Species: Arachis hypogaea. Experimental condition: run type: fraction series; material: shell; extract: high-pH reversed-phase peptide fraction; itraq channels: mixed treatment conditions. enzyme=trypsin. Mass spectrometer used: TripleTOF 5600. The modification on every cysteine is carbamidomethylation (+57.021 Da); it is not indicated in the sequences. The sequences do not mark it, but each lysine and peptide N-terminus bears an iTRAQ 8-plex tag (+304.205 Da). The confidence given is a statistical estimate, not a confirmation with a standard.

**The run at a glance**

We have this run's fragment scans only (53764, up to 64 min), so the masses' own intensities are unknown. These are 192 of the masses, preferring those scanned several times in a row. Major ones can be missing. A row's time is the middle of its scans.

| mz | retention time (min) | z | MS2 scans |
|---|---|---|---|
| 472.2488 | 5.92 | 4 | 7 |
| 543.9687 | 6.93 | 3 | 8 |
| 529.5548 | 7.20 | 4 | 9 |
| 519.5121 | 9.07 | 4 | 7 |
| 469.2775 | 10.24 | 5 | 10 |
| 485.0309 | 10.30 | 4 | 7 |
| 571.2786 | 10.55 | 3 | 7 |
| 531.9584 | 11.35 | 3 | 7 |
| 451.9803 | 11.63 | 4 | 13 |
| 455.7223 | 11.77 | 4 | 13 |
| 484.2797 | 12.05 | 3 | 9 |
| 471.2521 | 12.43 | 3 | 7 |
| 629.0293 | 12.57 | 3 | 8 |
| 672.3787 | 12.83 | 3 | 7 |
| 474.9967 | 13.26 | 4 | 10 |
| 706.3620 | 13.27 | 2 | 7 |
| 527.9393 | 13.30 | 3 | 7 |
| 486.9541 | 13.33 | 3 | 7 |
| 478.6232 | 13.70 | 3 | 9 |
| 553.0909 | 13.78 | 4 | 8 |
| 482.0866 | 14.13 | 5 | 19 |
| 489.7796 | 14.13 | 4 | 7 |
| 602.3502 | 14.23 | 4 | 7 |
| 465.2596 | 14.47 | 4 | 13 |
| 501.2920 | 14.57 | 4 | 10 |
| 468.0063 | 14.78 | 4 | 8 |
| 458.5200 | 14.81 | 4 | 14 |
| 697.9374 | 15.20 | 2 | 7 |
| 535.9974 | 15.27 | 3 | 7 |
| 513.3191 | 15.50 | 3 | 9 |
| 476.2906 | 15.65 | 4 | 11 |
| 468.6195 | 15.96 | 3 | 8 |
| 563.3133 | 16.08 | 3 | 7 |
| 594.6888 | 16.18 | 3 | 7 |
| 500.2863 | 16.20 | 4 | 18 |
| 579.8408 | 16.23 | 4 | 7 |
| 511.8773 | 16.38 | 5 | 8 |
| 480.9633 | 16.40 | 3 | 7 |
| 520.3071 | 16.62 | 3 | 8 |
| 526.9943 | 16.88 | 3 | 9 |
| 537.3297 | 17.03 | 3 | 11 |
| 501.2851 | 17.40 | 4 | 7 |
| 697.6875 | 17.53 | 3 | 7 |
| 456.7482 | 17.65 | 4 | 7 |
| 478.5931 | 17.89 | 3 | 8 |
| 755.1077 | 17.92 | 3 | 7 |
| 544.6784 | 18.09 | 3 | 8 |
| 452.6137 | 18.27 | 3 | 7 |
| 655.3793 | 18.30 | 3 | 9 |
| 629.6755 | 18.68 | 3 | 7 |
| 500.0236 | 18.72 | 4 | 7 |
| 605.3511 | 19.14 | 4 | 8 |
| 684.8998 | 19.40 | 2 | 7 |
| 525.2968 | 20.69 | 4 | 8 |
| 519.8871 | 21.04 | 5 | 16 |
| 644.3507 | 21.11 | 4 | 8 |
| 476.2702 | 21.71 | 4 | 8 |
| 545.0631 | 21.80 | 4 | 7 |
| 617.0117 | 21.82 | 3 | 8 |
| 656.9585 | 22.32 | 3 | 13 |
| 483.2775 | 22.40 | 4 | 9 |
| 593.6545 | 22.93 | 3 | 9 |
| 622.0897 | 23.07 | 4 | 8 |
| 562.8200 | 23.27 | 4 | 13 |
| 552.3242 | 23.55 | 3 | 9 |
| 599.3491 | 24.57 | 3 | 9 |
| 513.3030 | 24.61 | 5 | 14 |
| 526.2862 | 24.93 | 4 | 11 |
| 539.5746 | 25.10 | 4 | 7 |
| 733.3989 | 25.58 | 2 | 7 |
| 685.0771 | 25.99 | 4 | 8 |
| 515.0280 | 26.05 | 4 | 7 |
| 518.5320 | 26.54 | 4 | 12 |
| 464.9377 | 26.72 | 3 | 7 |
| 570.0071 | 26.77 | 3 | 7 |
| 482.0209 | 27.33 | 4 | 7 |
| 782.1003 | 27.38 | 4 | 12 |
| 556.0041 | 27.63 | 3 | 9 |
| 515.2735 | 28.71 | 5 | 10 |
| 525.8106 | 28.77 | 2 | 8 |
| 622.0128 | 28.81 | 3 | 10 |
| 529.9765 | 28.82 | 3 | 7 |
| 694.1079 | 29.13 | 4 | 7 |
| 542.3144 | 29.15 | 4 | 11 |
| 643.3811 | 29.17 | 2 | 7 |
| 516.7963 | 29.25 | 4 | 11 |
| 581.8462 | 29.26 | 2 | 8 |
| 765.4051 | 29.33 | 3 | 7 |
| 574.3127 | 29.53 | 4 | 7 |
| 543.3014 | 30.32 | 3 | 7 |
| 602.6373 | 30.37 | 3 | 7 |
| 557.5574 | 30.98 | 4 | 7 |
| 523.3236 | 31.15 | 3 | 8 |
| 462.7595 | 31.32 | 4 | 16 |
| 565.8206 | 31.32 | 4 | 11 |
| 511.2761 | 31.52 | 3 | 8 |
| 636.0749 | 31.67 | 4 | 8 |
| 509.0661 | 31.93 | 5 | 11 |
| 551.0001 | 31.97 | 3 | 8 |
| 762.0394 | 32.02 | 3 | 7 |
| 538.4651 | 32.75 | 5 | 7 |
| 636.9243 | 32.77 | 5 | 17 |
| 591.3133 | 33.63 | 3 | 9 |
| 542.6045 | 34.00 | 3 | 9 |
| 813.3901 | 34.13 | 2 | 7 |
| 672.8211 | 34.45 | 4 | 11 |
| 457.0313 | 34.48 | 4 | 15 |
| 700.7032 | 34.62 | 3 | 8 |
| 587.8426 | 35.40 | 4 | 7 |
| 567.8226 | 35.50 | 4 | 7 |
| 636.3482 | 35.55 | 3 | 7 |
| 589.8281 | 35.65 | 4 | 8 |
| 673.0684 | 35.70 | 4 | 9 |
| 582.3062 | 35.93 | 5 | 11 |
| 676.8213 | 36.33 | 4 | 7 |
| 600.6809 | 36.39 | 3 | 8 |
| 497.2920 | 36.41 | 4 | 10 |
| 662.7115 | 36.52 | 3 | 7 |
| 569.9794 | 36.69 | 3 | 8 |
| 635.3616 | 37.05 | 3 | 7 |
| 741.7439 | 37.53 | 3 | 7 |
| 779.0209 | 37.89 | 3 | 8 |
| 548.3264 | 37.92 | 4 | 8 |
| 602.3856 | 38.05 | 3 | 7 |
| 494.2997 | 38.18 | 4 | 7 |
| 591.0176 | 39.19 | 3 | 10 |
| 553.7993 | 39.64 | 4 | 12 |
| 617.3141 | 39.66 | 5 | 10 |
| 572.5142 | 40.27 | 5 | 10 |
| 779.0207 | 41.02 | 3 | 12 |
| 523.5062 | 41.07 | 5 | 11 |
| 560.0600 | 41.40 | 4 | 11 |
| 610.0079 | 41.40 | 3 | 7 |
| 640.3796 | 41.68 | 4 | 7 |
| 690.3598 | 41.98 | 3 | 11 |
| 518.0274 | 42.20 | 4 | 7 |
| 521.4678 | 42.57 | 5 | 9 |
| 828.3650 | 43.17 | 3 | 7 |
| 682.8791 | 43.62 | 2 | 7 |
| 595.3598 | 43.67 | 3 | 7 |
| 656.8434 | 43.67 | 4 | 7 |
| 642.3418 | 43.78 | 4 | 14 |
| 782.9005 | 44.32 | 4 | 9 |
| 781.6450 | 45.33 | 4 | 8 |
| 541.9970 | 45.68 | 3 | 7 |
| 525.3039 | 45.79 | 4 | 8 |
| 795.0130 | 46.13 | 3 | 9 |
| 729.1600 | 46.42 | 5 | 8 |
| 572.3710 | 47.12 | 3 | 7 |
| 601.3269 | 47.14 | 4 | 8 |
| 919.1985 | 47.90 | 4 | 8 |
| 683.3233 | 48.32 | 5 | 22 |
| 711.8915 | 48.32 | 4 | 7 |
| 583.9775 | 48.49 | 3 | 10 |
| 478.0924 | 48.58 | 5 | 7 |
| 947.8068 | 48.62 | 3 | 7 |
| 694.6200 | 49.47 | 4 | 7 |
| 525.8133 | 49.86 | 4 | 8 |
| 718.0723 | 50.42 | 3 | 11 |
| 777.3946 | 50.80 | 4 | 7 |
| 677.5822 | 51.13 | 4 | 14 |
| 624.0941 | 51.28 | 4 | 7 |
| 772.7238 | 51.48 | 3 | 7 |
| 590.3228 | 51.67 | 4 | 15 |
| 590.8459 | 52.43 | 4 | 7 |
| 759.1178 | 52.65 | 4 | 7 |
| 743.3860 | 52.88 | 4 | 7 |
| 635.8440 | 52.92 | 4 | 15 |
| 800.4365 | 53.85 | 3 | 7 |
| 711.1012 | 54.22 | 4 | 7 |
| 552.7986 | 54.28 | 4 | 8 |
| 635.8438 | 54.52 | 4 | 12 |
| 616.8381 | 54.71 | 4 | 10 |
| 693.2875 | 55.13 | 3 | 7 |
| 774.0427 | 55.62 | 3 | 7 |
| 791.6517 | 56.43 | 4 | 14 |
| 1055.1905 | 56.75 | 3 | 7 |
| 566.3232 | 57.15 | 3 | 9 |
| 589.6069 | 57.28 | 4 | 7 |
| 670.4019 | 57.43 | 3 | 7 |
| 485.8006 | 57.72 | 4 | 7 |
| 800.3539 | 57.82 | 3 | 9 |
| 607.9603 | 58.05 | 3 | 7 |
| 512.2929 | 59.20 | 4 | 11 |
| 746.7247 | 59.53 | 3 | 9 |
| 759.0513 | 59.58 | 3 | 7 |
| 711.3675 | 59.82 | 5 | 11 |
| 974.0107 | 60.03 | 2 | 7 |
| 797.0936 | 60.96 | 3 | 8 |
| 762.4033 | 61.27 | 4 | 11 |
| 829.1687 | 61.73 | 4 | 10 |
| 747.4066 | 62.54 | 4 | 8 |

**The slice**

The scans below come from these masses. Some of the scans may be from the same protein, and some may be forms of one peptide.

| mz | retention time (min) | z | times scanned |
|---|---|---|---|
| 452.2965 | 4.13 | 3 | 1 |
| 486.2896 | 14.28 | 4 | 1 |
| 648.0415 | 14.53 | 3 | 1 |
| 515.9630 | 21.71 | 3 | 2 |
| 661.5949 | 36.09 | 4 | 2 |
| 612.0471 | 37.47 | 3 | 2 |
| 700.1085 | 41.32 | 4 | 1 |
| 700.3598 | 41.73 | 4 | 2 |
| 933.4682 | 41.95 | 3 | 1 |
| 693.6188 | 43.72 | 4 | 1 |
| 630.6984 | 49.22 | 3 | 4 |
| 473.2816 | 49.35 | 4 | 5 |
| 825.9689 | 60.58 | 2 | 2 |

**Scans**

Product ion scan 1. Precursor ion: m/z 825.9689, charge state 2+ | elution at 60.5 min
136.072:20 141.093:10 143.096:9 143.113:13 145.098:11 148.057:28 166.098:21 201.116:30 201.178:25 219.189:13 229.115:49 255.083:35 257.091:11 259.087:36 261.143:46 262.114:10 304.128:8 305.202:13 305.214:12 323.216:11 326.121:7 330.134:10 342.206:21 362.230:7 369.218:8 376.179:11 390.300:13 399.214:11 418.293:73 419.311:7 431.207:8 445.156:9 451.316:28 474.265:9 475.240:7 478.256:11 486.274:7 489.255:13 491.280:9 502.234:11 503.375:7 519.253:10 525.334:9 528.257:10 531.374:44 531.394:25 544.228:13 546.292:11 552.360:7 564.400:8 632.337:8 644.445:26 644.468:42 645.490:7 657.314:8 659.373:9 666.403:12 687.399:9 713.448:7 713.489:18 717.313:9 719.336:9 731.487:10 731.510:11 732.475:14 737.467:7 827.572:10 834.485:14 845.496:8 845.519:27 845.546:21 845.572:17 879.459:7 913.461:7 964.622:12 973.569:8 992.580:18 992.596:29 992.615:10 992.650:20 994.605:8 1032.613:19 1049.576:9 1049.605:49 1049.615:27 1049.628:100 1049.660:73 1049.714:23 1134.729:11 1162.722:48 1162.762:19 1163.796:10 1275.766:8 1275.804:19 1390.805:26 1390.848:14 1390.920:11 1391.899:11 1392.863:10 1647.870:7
Annotated peaks: 261.143 (y2 +LE) | 376.179 (y3 +D) | 489.255 (y4 +L) | 659.373 (y6 +GI) | 418.293 (b1 +I) | 531.374 (b2 +L) | 644.468 (b3 +L) | 731.487 (b4 +S) | 845.546 (b5 +N) | 992.615 (b6 +F) | 1049.628 (b7 +G) | 1162.722 (b8 +I) | 1275.804 (b9 +L) | 1390.805 (b10 +D) | 713.489 (b4-H2O) | 1032.613 (b7-NH3) | 390.300 (a1) | 342.206 (internal ILD) | 305.214 (cleaved tag)
Hits:
* ILLSNFGILDLE, 99%
Source protein: Light-harvesting complex-like protein OHP2, chloroplastic (Ahy_B09g099306, A0A444XTF6)

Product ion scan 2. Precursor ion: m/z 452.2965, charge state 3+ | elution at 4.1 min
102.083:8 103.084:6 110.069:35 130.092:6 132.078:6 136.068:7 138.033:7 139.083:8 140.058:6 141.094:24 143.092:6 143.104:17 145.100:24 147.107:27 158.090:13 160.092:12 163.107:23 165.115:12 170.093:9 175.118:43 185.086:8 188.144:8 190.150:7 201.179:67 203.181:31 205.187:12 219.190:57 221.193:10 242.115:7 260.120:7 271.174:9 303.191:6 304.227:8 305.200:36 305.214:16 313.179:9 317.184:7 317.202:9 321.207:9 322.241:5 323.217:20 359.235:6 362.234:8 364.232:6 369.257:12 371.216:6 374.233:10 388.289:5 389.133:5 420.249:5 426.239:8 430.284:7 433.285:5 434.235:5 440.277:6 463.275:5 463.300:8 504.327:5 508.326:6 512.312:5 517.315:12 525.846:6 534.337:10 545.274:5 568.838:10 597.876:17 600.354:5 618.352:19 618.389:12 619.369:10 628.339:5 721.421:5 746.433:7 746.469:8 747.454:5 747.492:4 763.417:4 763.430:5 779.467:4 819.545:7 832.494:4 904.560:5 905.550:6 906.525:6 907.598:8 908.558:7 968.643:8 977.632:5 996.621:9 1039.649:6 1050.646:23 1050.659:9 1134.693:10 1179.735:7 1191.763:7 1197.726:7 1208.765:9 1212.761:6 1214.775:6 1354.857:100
Annotated peaks: 175.118 (y1 +R) | 359.235 (y3 +AI) | 430.284 (y4 +A) | 517.315 (y5 +S) | 618.352 (y6 +T) | 369.257 (b1 2+ +K) | 463.300 (b3 2+ +TS) | 996.621 (b4 +A) | 534.337 (b5 2+ +A) | 158.090 (y1-NH3) | 271.174 (y2-NH3) | 600.354 (y6-H2O) | 907.598 (b3-H2O) | 908.558 (b3-NH3) | 1050.646 (b5-NH3) | 1354.857 (p)
Hits:
* KTSAAIR, 99%
Source protein: Large ribosomal subunit protein uL6 alpha-beta domain-containing protein (Ahy_B04g069768, A0A444ZDI4)

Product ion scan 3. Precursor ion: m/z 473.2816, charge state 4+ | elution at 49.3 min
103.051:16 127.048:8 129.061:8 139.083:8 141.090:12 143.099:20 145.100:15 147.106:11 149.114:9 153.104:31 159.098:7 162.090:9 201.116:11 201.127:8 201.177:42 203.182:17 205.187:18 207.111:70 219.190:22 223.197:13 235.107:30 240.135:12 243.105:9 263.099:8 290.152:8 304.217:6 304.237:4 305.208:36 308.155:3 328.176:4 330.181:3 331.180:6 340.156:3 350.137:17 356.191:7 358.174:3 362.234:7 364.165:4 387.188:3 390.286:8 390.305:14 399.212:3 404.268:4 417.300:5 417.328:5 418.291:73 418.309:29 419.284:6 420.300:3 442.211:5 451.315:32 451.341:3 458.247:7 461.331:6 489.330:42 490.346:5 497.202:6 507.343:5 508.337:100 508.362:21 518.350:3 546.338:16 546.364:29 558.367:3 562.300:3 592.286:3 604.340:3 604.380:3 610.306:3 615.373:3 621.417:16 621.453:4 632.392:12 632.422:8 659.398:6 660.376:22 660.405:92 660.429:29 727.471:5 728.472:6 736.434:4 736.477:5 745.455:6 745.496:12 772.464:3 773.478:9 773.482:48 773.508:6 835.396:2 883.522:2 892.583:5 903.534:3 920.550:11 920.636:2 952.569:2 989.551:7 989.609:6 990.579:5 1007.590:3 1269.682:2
Annotated peaks: 451.315 (y1 +K) | 508.337 (y2 +G) | 621.417 (y3 +I) | 883.522 (y5 +FD) | 418.291 (b1 +L) | 489.330 (b2 +A) | 546.364 (b3 +G) | 660.405 (b4 +N) | 773.482 (b5 +L) | 920.550 (b6 +F) | 1007.590 (b7 +S) | 1269.682 (b9 +FD) | 903.534 (b6-NH3) | 390.305 (a1) | 461.331 (a2) | 518.350 (a3) | 350.137 (internal SFD) | 356.191 (internal AGNL) | 497.202 (internal FSFD)
Hits:
* LAGNLFSFDIGK, 99%
Source protein: Leucine-rich repeat-containing N-terminal plant-type domain-containing protein (Ahy_A03g010485, A0A445DMD2)

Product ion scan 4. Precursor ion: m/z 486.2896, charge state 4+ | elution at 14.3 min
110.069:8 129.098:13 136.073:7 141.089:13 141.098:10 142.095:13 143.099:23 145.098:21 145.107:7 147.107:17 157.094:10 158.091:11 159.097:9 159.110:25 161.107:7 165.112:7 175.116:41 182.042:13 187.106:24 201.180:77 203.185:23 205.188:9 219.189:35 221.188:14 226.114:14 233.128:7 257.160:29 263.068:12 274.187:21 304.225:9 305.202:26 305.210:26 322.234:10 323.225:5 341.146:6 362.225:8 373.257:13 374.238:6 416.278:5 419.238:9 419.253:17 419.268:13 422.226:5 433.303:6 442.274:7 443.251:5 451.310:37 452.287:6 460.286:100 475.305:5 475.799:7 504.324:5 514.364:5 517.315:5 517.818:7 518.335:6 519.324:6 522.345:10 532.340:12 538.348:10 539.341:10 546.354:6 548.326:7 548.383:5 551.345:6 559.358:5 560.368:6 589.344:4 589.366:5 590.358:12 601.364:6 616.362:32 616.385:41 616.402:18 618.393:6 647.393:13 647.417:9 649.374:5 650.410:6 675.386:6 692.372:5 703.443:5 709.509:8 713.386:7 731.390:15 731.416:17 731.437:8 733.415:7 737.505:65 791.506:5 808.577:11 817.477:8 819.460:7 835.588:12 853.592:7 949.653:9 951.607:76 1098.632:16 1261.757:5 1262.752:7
Annotated peaks: 175.116 (y1 +R) | 274.187 (y2 +V) | 373.257 (y3 +V) | 460.286 (y4 +S) | 559.358 (y5 +V) | 616.385 (y6 +G) | 731.416 (y7 +D) | 737.505 (b1 +K) | 951.607 (b3 +VD) | 1098.632 (b4 +M(ox)) | 158.091 (y1-NH3) | 257.160 (y2-NH3) | 442.274 (y4-H2O) | 713.386 (y7-H2O) | 1262.752 (b6-CH4SO) | 733.415 (b8-NH3 2+) | 709.509 (a1) | 808.577 (a2) | 305.210 (cleaved tag)
Hits:
* KVDM(ox)LDGVSVVR, 99%
Source protein: Large ribosomal subunit protein uL6 alpha-beta domain-containing protein (Ahy_B04g069768, A0A444ZDI4)

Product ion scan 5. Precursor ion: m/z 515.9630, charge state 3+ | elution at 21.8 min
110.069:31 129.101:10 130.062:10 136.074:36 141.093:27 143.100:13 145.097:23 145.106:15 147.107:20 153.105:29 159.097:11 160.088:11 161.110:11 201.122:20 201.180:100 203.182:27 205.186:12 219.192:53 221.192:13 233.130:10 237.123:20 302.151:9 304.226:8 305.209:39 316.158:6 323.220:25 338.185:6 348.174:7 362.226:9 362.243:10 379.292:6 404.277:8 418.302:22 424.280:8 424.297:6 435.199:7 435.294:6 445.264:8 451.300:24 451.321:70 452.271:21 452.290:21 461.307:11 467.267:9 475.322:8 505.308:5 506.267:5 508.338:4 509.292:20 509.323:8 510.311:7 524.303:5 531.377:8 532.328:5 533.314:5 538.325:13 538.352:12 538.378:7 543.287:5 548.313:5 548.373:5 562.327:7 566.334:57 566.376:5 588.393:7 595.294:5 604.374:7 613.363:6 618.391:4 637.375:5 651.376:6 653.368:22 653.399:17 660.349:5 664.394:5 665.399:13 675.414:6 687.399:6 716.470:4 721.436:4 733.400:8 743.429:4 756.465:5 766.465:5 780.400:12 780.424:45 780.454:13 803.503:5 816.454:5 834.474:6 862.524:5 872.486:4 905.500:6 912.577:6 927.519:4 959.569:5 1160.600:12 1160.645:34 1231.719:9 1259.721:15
Annotated peaks: nothing assigned
Hits: no reliable match

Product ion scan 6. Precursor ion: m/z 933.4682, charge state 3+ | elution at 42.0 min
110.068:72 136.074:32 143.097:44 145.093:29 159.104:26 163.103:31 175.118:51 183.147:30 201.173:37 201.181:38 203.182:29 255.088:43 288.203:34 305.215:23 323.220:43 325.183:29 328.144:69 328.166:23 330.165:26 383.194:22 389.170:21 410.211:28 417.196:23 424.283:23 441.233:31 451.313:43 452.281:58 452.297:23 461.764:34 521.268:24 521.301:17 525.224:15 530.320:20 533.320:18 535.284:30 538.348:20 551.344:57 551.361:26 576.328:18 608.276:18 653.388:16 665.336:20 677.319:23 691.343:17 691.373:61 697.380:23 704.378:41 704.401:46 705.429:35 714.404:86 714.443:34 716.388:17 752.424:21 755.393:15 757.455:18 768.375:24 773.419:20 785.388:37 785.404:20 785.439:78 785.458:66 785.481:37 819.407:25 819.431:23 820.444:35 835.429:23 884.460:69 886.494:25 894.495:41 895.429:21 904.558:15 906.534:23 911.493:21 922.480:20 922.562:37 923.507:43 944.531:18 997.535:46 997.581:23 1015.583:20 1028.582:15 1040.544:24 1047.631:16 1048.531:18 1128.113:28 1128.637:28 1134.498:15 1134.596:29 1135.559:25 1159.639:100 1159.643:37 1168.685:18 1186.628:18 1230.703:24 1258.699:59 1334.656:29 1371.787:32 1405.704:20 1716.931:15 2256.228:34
Annotated peaks: 175.118 (y1 +R) | 288.203 (y2 +I) | 530.320 (y4 +IE) | 704.401 (y6 +SS) | 819.431 (y7 +N(deam)) | 410.211 (y7 2+) | 1334.656 (y12) | 1405.704 (y13 +A) | 452.281 (b1 +F) | 551.344 (b2 +V) | 714.404 (b3 +Y) | 785.458 (b4 +A) | 461.764 (b5 2+ +H) | 535.284 (b6 2+ +F) | 697.380 (b9 2+ +PIN) | 424.283 (a1) | 757.455 (a4) | 330.165 (internal SIE) | 417.196 (internal SSIE) | 136.074 (immonium Y) | 305.215 (cleaved tag)
Hits:
* FVYAHFPINASISNNN(deam)SSIEIR, 90%
Source protein: Large ribosomal subunit protein uL6 alpha-beta domain-containing protein (Ahy_B04g069768, A0A444ZDI4)

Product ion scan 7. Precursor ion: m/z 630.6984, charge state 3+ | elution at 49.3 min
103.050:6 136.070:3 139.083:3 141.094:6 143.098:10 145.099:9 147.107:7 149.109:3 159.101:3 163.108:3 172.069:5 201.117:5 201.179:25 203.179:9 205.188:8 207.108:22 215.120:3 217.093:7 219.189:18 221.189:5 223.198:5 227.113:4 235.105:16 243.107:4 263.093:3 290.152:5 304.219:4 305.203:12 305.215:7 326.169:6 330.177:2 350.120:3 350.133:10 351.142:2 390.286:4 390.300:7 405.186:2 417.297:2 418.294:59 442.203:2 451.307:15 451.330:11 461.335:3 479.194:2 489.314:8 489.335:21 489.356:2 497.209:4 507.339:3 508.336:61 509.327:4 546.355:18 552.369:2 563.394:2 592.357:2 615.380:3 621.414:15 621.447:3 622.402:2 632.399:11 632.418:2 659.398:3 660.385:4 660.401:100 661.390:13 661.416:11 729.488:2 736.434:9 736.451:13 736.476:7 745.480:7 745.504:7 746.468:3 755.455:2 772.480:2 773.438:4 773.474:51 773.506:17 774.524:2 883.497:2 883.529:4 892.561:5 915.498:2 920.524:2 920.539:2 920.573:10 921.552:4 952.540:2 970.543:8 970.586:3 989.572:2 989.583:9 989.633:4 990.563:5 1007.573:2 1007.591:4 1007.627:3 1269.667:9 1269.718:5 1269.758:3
Same neutral mass as scan 3, in a different charge state and at about the same time. The peaks in common include that scan's b5, b6, b7, b9, y1, y2, y3 and y5.
Annotated peaks: 451.307 (y1 +K) | 508.336 (y2 +G) | 621.414 (y3 +I) | 736.451 (y4 +D) | 883.529 (y5 +F) | 970.543 (y6 +S) | 418.294 (b1 +L) | 489.335 (b2 +A) | 546.355 (b3 +G) | 660.401 (b4 +N) | 773.474 (b5 +L) | 920.539 (b6 +F) | 1007.591 (b7 +S) | 1269.667 (b9 +FD) | 952.540 (y6-H2O) | 755.455 (b5-H2O) | 989.572 (b7-H2O) | 990.563 (b7-NH3) | 390.300 (a1) | 461.335 (a2) | 632.399 (a4) | 745.480 (a5) | 172.069 (internal GN) | 235.105 (internal FS) | 243.107 (internal AGN) | 350.133 (internal SFD)
Hits:
* LAGNLFSFDIGK, 99%
Source protein: Leucine-rich repeat-containing N-terminal plant-type domain-containing protein (Ahy_A03g010485, A0A445DMD2)

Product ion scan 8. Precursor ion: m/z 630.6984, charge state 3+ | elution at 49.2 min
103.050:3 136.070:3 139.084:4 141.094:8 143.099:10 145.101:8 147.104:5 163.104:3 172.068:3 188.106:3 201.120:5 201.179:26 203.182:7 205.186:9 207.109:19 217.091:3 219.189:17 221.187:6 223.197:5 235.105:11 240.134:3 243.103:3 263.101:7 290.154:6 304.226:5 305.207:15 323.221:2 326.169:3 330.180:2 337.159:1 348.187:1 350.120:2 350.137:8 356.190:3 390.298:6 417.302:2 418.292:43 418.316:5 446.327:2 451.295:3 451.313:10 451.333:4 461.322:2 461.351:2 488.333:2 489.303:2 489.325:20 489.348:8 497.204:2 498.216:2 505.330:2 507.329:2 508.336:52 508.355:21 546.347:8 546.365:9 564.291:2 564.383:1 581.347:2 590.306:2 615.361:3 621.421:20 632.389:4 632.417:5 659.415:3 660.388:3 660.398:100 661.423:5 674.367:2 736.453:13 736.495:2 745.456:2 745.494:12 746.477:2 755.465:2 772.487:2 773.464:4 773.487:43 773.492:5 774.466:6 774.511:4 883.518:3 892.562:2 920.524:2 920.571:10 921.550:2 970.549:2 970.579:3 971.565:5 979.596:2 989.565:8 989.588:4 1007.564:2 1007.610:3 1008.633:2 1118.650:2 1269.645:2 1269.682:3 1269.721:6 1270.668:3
Same precursor as scan 7 and at about the same time. The peaks in common include scan 7's b5, b9, y1, y2, y3, y4, y5 and y6.
Annotated peaks: 451.313 (y1 +K) | 508.336 (y2 +G) | 621.421 (y3 +I) | 736.453 (y4 +D) | 883.518 (y5 +F) | 970.549 (y6 +S) | 418.292 (b1 +L) | 489.325 (b2 +A) | 546.347 (b3 +G) | 660.398 (b4 +N) | 773.487 (b5 +L) | 1007.564 (b7 +FS) | 1269.682 (b9 +FD) | 755.465 (b5-H2O) | 989.565 (b7-H2O) | 390.298 (a1) | 235.105 (internal FS) | 263.101 (internal FD) | 356.190 (internal AGNL) | 497.204 (internal FSFD)
Hits:
* LAGNLFSFDIGK, 99%
Source protein: Leucine-rich repeat-containing N-terminal plant-type domain-containing protein (Ahy_A03g010485, A0A445DMD2)

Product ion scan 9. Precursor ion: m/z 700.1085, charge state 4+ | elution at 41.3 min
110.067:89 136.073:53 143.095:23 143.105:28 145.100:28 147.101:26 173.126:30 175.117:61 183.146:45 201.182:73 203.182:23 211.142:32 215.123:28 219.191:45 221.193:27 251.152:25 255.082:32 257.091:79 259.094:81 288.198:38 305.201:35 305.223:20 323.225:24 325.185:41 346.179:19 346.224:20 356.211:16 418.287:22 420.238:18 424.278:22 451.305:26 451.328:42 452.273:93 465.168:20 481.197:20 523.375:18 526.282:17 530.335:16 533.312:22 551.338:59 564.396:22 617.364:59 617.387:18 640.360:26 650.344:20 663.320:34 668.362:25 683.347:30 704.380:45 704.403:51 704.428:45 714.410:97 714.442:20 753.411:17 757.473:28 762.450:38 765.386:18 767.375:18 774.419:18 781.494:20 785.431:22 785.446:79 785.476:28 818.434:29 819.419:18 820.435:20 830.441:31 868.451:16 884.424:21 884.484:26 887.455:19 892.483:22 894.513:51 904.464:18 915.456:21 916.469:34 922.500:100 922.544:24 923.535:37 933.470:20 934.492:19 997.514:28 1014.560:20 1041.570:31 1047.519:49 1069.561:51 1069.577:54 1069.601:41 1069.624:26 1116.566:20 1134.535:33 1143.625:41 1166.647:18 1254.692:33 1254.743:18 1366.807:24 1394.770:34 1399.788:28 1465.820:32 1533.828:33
Relative to scan 6, this peptide measures about 0.98 Da lighter. Shared peaks include scan 6's b1, b3, b4, y1, y2 and y6. Shifted by that mass: that scan's y7 to 818.434.
Annotated peaks: 175.117 (y1 +R) | 288.198 (y2 +I) | 530.335 (y4 +IE) | 617.364 (y5 +S) | 704.403 (y6 +S) | 818.434 (y7 +N) | 452.273 (b1 +F) | 714.410 (b3 +VY) | 785.446 (b4 +A) | 922.500 (b5 +H) | 1069.577 (b6 +F) | 1166.647 (b7 +P) | 640.360 (b8 2+ +I) | 1047.519 (b16 2+) | 915.456 (y8-NH3) | 526.282 (b6-H2O 2+) | 1533.828 (b11-H2O) | 424.278 (a1) | 894.513 (a5) | 325.185 (internal PIN)
Hits:
* FVYAHFPINASISNNNSSIEIR, 99%
Source protein: Large ribosomal subunit protein uL6 alpha-beta domain-containing protein (Ahy_B04g069768, A0A444ZDI4)

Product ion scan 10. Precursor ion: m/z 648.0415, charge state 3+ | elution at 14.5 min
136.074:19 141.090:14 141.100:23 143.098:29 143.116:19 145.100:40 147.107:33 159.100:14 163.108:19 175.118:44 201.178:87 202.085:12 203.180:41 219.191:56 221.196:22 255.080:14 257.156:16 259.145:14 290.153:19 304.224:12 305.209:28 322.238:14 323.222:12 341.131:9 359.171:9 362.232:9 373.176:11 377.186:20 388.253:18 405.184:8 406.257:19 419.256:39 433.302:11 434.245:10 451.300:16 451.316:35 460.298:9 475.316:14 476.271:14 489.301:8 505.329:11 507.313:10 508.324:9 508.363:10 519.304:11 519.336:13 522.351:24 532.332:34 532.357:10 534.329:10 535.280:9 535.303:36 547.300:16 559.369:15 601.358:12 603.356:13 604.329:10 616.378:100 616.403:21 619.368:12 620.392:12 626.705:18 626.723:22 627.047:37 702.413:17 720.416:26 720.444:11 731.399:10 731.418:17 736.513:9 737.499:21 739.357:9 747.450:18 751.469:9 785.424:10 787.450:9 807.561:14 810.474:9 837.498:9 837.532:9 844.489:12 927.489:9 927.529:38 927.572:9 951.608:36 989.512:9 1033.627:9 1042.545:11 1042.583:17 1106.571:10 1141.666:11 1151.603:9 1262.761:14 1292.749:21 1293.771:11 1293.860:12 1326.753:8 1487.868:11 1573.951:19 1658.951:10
Same neutral mass as scan 4, in a different charge state and at about the same time. Shared peaks include scan 4's b3, y1, y6 and y7.
Annotated peaks: 175.118 (y1 +R) | 616.378 (y6) | 731.399 (y7 +D) | 844.489 (y8 +L) | 951.608 (b3 +KVD) | 1326.753 (b6 +M(ox)LD) | 257.156 (y2-NH3) | 927.529 (y9-CH4SO) | 1262.761 (b6-CH4SO)
Hits:
* KVDM(ox)LDGVSVVR, 90%
Source protein: Large ribosomal subunit protein uL6 alpha-beta domain-containing protein (Ahy_B04g069768, A0A444ZDI4)

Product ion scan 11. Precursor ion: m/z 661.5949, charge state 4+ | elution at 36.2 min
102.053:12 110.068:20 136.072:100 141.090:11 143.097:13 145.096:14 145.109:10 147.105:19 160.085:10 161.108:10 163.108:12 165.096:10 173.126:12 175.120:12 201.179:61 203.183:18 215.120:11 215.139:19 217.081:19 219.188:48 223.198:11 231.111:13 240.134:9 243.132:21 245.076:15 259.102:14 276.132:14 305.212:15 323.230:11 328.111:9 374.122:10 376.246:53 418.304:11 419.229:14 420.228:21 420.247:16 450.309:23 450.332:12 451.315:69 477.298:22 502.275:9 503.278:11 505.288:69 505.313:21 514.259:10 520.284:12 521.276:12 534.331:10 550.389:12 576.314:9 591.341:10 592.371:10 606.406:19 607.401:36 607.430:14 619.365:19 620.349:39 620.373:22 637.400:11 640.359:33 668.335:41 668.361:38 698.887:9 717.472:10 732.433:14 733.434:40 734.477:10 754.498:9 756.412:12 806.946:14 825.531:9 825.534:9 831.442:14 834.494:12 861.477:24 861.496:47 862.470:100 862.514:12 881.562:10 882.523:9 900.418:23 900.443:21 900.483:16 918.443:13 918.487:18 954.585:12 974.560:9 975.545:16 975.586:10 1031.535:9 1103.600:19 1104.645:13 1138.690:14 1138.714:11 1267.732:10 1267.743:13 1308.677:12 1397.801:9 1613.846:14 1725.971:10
Annotated peaks: 175.120 (y1 +R) | 607.430 (y2 +K) | 754.498 (y3 +F) | 825.531 (y4 +A) | 954.585 (y5 +E) | 534.331 (y6 2+ +L) | 1138.690 (y7 +A) | 1267.732 (y8 +E) | 698.887 (y9 2+ +E) | 756.412 (y10 2+ +D) | 376.246 (b1 +A) | 505.288 (b2 +E) | 668.361 (b3 +Y) | 918.443 (b5 +YS) | 1031.535 (b6 +I) | 900.443 (b5-H2O) | 477.298 (a2) | 640.359 (a3) | 305.212 (cleaved tag)
Hits:
* AEYYSITDEEALEAFKR, 99%
Source protein: Tryptophan synthase (Ahy_B01g051495, A0A445ALZ9)

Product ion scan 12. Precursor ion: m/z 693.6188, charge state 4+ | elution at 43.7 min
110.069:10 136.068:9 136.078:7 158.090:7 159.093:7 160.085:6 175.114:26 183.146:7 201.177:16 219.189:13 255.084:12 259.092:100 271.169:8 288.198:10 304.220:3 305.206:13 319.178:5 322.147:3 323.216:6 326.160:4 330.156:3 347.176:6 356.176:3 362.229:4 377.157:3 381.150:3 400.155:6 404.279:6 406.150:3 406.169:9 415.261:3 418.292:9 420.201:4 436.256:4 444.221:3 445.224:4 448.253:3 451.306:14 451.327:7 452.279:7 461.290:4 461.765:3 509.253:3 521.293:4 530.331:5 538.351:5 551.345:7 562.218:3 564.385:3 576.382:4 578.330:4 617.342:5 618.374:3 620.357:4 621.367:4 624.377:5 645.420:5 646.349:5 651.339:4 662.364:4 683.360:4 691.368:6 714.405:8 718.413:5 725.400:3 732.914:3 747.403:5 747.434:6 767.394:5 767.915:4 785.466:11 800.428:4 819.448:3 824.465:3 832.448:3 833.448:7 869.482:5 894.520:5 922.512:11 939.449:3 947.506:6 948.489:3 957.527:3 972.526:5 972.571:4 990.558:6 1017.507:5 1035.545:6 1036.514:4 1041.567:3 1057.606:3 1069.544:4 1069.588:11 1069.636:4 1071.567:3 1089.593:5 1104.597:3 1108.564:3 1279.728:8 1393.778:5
Annotated peaks: 288.198 (y2 +IR) | 530.331 (y4 +IE) | 718.413 (y6 +TS) | 832.448 (y7 +N) | 452.279 (b1 +F) | 551.345 (b2 +V) | 714.405 (b3 +Y) | 785.466 (b4 +A) | 922.512 (b5 +H) | 461.765 (b5 2+) | 1069.588 (b6 +F) | 1279.728 (b8 +PI) | 1393.778 (b9 +N) | 732.914 (b10 2+ +A) | 158.090 (y1-NH3) | 767.915 (b11-NH3 2+) | 1017.507 (b16-NH3 2+) | 894.520 (a5) | 110.069 (immonium H) | 136.078 (immonium Y) | 833.448 (y7 isotope)
Hits:
* FVYAHFPINASIASNNTSIEIR at M+3, 60%
* FVYAHFPINASIASNN(deam)TSIEIR at M+2, 20%
* FVYAHFPINASIASN(deam)NTSIEIR at M+2, 10%
* FVYAHFPIN(deam)ASIASNNTSIEIR at M+2, 5%
Either deamidation, or the instrument picked a heavier isotope.
Source protein: a variant or close relative of Large ribosomal subunit protein uL6 alpha-beta domain-containing protein (Ahy_B04g069768, A0A444ZDI4)

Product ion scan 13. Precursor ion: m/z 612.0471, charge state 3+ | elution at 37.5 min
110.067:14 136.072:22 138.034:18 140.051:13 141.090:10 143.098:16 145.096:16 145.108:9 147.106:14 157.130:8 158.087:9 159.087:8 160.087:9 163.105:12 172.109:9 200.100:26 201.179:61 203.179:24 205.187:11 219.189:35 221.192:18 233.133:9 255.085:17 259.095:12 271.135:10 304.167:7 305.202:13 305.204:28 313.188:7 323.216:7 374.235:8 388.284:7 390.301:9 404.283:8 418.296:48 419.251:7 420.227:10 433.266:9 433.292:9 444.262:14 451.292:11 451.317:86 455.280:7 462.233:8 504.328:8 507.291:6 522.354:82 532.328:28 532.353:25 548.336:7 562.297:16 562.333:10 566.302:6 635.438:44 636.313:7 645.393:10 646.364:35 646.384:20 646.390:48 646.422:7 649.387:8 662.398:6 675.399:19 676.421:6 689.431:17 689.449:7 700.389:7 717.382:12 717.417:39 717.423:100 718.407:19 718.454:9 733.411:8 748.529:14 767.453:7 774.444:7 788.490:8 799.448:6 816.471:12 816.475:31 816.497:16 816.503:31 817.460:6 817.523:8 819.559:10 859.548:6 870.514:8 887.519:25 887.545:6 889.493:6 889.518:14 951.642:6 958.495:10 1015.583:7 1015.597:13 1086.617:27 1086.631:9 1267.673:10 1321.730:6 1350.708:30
Annotated peaks: 451.317 (y1 +K) | 522.354 (y2 +A) | 635.438 (y3 +L) | 748.529 (y4 +L) | 819.559 (y5 +A) | 418.296 (b1 +I) | 646.384 (b3 +NN) | 717.417 (b4 +A) | 887.519 (b6 +VA) | 1015.583 (b7 +Q) | 1086.617 (b8 +A) | 700.389 (b4-NH3) | 390.301 (a1) | 313.188 (internal QAL)
Hits:
* INNAVAQALLAK, 99%
Source protein: Tryptophan synthase (Ahy_B01g051495, A0A445ALZ9)

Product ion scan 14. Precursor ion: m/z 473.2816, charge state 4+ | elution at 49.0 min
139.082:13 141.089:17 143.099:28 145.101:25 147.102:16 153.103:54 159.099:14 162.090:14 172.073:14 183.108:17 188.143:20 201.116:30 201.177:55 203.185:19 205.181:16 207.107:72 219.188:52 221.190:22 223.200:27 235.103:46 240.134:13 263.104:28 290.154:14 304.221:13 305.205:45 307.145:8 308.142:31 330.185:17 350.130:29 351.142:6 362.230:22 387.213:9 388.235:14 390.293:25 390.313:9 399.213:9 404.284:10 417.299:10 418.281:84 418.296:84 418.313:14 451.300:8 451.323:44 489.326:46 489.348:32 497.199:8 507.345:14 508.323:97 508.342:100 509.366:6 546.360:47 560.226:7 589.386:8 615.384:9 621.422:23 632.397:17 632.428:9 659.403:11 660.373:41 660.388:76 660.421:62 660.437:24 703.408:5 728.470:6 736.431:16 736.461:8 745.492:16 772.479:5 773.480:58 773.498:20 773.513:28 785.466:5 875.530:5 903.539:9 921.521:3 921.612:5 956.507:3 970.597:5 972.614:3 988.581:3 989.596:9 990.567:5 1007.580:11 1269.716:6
The same precursor as scan 3 and at about the same time. Shared peaks include scan 3's b1, b2, b3, b5, b7, y1, y2 and y3.
Annotated peaks: 451.323 (y1 +K) | 508.342 (y2 +G) | 621.422 (y3 +I) | 736.461 (y4 +D) | 418.296 (b1 +L) | 489.326 (b2 +A) | 546.360 (b3 +G) | 660.388 (b4 +N) | 773.480 (b5 +L) | 1007.580 (b7 +FS) | 903.539 (b6-NH3) | 990.567 (b7-NH3) | 745.492 (a5) | 497.199 (internal FSFD)
Hits:
* LAGNLFSFDIGK, 99%
Source protein: Leucine-rich repeat-containing N-terminal plant-type domain-containing protein (Ahy_A03g010485, A0A445DMD2)

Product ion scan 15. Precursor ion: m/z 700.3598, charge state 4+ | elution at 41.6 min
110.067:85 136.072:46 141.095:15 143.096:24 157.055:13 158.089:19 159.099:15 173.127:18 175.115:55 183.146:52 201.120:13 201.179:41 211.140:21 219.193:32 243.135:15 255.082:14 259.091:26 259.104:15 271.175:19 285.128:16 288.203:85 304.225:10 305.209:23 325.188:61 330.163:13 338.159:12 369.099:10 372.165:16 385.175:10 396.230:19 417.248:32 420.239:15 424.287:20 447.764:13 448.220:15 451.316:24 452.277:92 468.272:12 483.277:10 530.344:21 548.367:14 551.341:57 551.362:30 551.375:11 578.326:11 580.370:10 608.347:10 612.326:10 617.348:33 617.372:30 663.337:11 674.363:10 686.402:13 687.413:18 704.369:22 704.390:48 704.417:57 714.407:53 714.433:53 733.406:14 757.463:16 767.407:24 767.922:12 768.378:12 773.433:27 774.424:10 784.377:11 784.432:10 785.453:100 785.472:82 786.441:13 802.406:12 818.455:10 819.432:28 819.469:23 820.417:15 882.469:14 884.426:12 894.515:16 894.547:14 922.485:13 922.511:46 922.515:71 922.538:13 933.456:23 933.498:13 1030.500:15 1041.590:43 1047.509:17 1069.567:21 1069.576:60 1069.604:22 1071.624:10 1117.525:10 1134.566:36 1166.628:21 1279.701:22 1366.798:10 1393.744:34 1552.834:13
The same neutral mass as scan 6, at another charge and at about the same time. Recurring here: that scan's b1, b2, b3, b4, y2, y6 and y7.
Annotated peaks: 288.203 (y2 +IR) | 417.248 (y3 +E) | 617.372 (y5 +SI) | 704.390 (y6 +S) | 819.432 (y7 +N(deam)) | 933.456 (y8 +N) | 1047.509 (y9 +N) | 452.277 (b1 +F) | 551.341 (b2 +V) | 714.407 (b3 +Y) | 785.453 (b4 +A) | 922.511 (b5 +H) | 1069.576 (b6 +F) | 1166.628 (b7 +P) | 1279.701 (b8 +I) | 1393.744 (b9 +N) | 933.498 (b14 2+) | 271.175 (y2-NH3) | 802.406 (y7-NH3) | 1030.500 (y9-NH3) | 1117.525 (y10-NH3) | 767.407 (b11-H2O 2+) | 424.287 (a1) | 894.515 (a5) | 325.188 (internal PIN) | 330.163 (internal SIE) | 372.165 (internal YAH)
Hits:
* FVYAHFPINASISNNN(deam)SSIEIR, 95%
Source protein: Large ribosomal subunit protein uL6 alpha-beta domain-containing protein (Ahy_B04g069768, A0A444ZDI4)

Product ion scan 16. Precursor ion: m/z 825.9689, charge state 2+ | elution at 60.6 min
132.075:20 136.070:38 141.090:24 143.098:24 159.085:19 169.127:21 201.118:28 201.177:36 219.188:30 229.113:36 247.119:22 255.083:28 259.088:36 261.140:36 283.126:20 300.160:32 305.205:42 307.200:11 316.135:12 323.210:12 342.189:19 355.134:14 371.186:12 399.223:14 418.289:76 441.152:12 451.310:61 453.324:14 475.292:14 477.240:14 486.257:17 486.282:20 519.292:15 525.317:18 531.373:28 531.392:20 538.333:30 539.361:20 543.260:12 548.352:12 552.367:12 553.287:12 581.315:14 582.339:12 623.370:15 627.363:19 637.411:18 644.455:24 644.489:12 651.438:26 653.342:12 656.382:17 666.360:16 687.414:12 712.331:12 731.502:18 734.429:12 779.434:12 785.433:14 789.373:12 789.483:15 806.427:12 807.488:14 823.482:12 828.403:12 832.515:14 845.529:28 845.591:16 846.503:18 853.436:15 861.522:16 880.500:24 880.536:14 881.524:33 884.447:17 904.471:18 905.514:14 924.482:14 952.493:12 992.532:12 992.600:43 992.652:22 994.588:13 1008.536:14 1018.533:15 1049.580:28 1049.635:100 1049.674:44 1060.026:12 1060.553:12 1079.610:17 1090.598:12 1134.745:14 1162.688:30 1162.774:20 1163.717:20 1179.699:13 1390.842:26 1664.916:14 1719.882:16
The same precursor as scan 1 and at about the same time. The peaks in common include scan 1's b1, b2, b3, b4, b5, b6, b7 and y2.
Annotated peaks: 261.140 (y2 +LE) | 806.427 (y7) | 418.289 (b1 +I) | 531.373 (b2 +L) | 644.455 (b3 +L) | 731.502 (b4 +S) | 845.529 (b5 +N) | 992.600 (b6 +F) | 1049.635 (b7 +G) | 1162.688 (b8 +I) | 1390.842 (b10 +LD)
Hits:
* ILLSNFGILDLE, 99%
Source protein: Light-harvesting complex-like protein OHP2, chloroplastic (Ahy_B09g099306, A0A444XTF6)

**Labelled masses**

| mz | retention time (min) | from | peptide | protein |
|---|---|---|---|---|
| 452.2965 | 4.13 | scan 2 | KTSAAIR | Large ribosomal subunit protein uL6 alpha-beta domain-containing protein (A0A444ZDI4) |
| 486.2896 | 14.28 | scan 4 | KVDM(ox)LDGVSVVR | Large ribosomal subunit protein uL6 alpha-beta domain-containing protein (A0A444ZDI4) |
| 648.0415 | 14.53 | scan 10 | KVDM(ox)LDGVSVVR | Large ribosomal subunit protein uL6 alpha-beta domain-containing protein (A0A444ZDI4) |
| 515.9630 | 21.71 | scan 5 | unknown | - |
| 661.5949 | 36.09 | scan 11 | AEYYSITDEEALEAFKR | Tryptophan synthase (A0A445ALZ9) |
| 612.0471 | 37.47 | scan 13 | INNAVAQALLAK | Tryptophan synthase (A0A445ALZ9) |
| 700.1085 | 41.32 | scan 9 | FVYAHFPINASISNNNSSIEIR | Large ribosomal subunit protein uL6 alpha-beta domain-containing protein (A0A444ZDI4) |
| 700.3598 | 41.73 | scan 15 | FVYAHFPINASISNNN(deam)SSIEIR | Large ribosomal subunit protein uL6 alpha-beta domain-containing protein (A0A444ZDI4) |
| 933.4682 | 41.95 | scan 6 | FVYAHFPINASISNNN(deam)SSIEIR | Large ribosomal subunit protein uL6 alpha-beta domain-containing protein (A0A444ZDI4) |
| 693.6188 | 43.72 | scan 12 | FVYAHFPINASIASNNTSIEIR at M+3 (uncertain) | a variant or close relative of Large ribosomal subunit protein uL6 alpha-beta domain-containing protein (A0A444ZDI4) |
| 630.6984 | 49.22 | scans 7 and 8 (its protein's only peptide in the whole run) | LAGNLFSFDIGK | Leucine-rich repeat-containing N-terminal plant-type domain-containing protein (A0A445DMD2) (rests on one peptide) |
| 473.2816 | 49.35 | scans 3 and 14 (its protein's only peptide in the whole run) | LAGNLFSFDIGK | Leucine-rich repeat-containing N-terminal plant-type domain-containing protein (A0A445DMD2) (rests on one peptide) |
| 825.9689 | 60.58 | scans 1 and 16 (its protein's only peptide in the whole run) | ILLSNFGILDLE | Light-harvesting complex-like protein OHP2, chloroplastic (A0A444XTF6) (rests on one peptide) |

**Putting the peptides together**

- Scans 2, 4, 6, 9, 10, 12 and 15: 4 peptides of Large ribosomal subunit protein uL6 alpha-beta domain-containing protein (Ahy_B04g069768, A0A444ZDI4) or of its close relatives.
- Scans 11 and 13: 2 peptides of Tryptophan synthase (Ahy_B01g051495, A0A445ALZ9). These scans cover residues 171-182 and 405-421 of its 475 residues.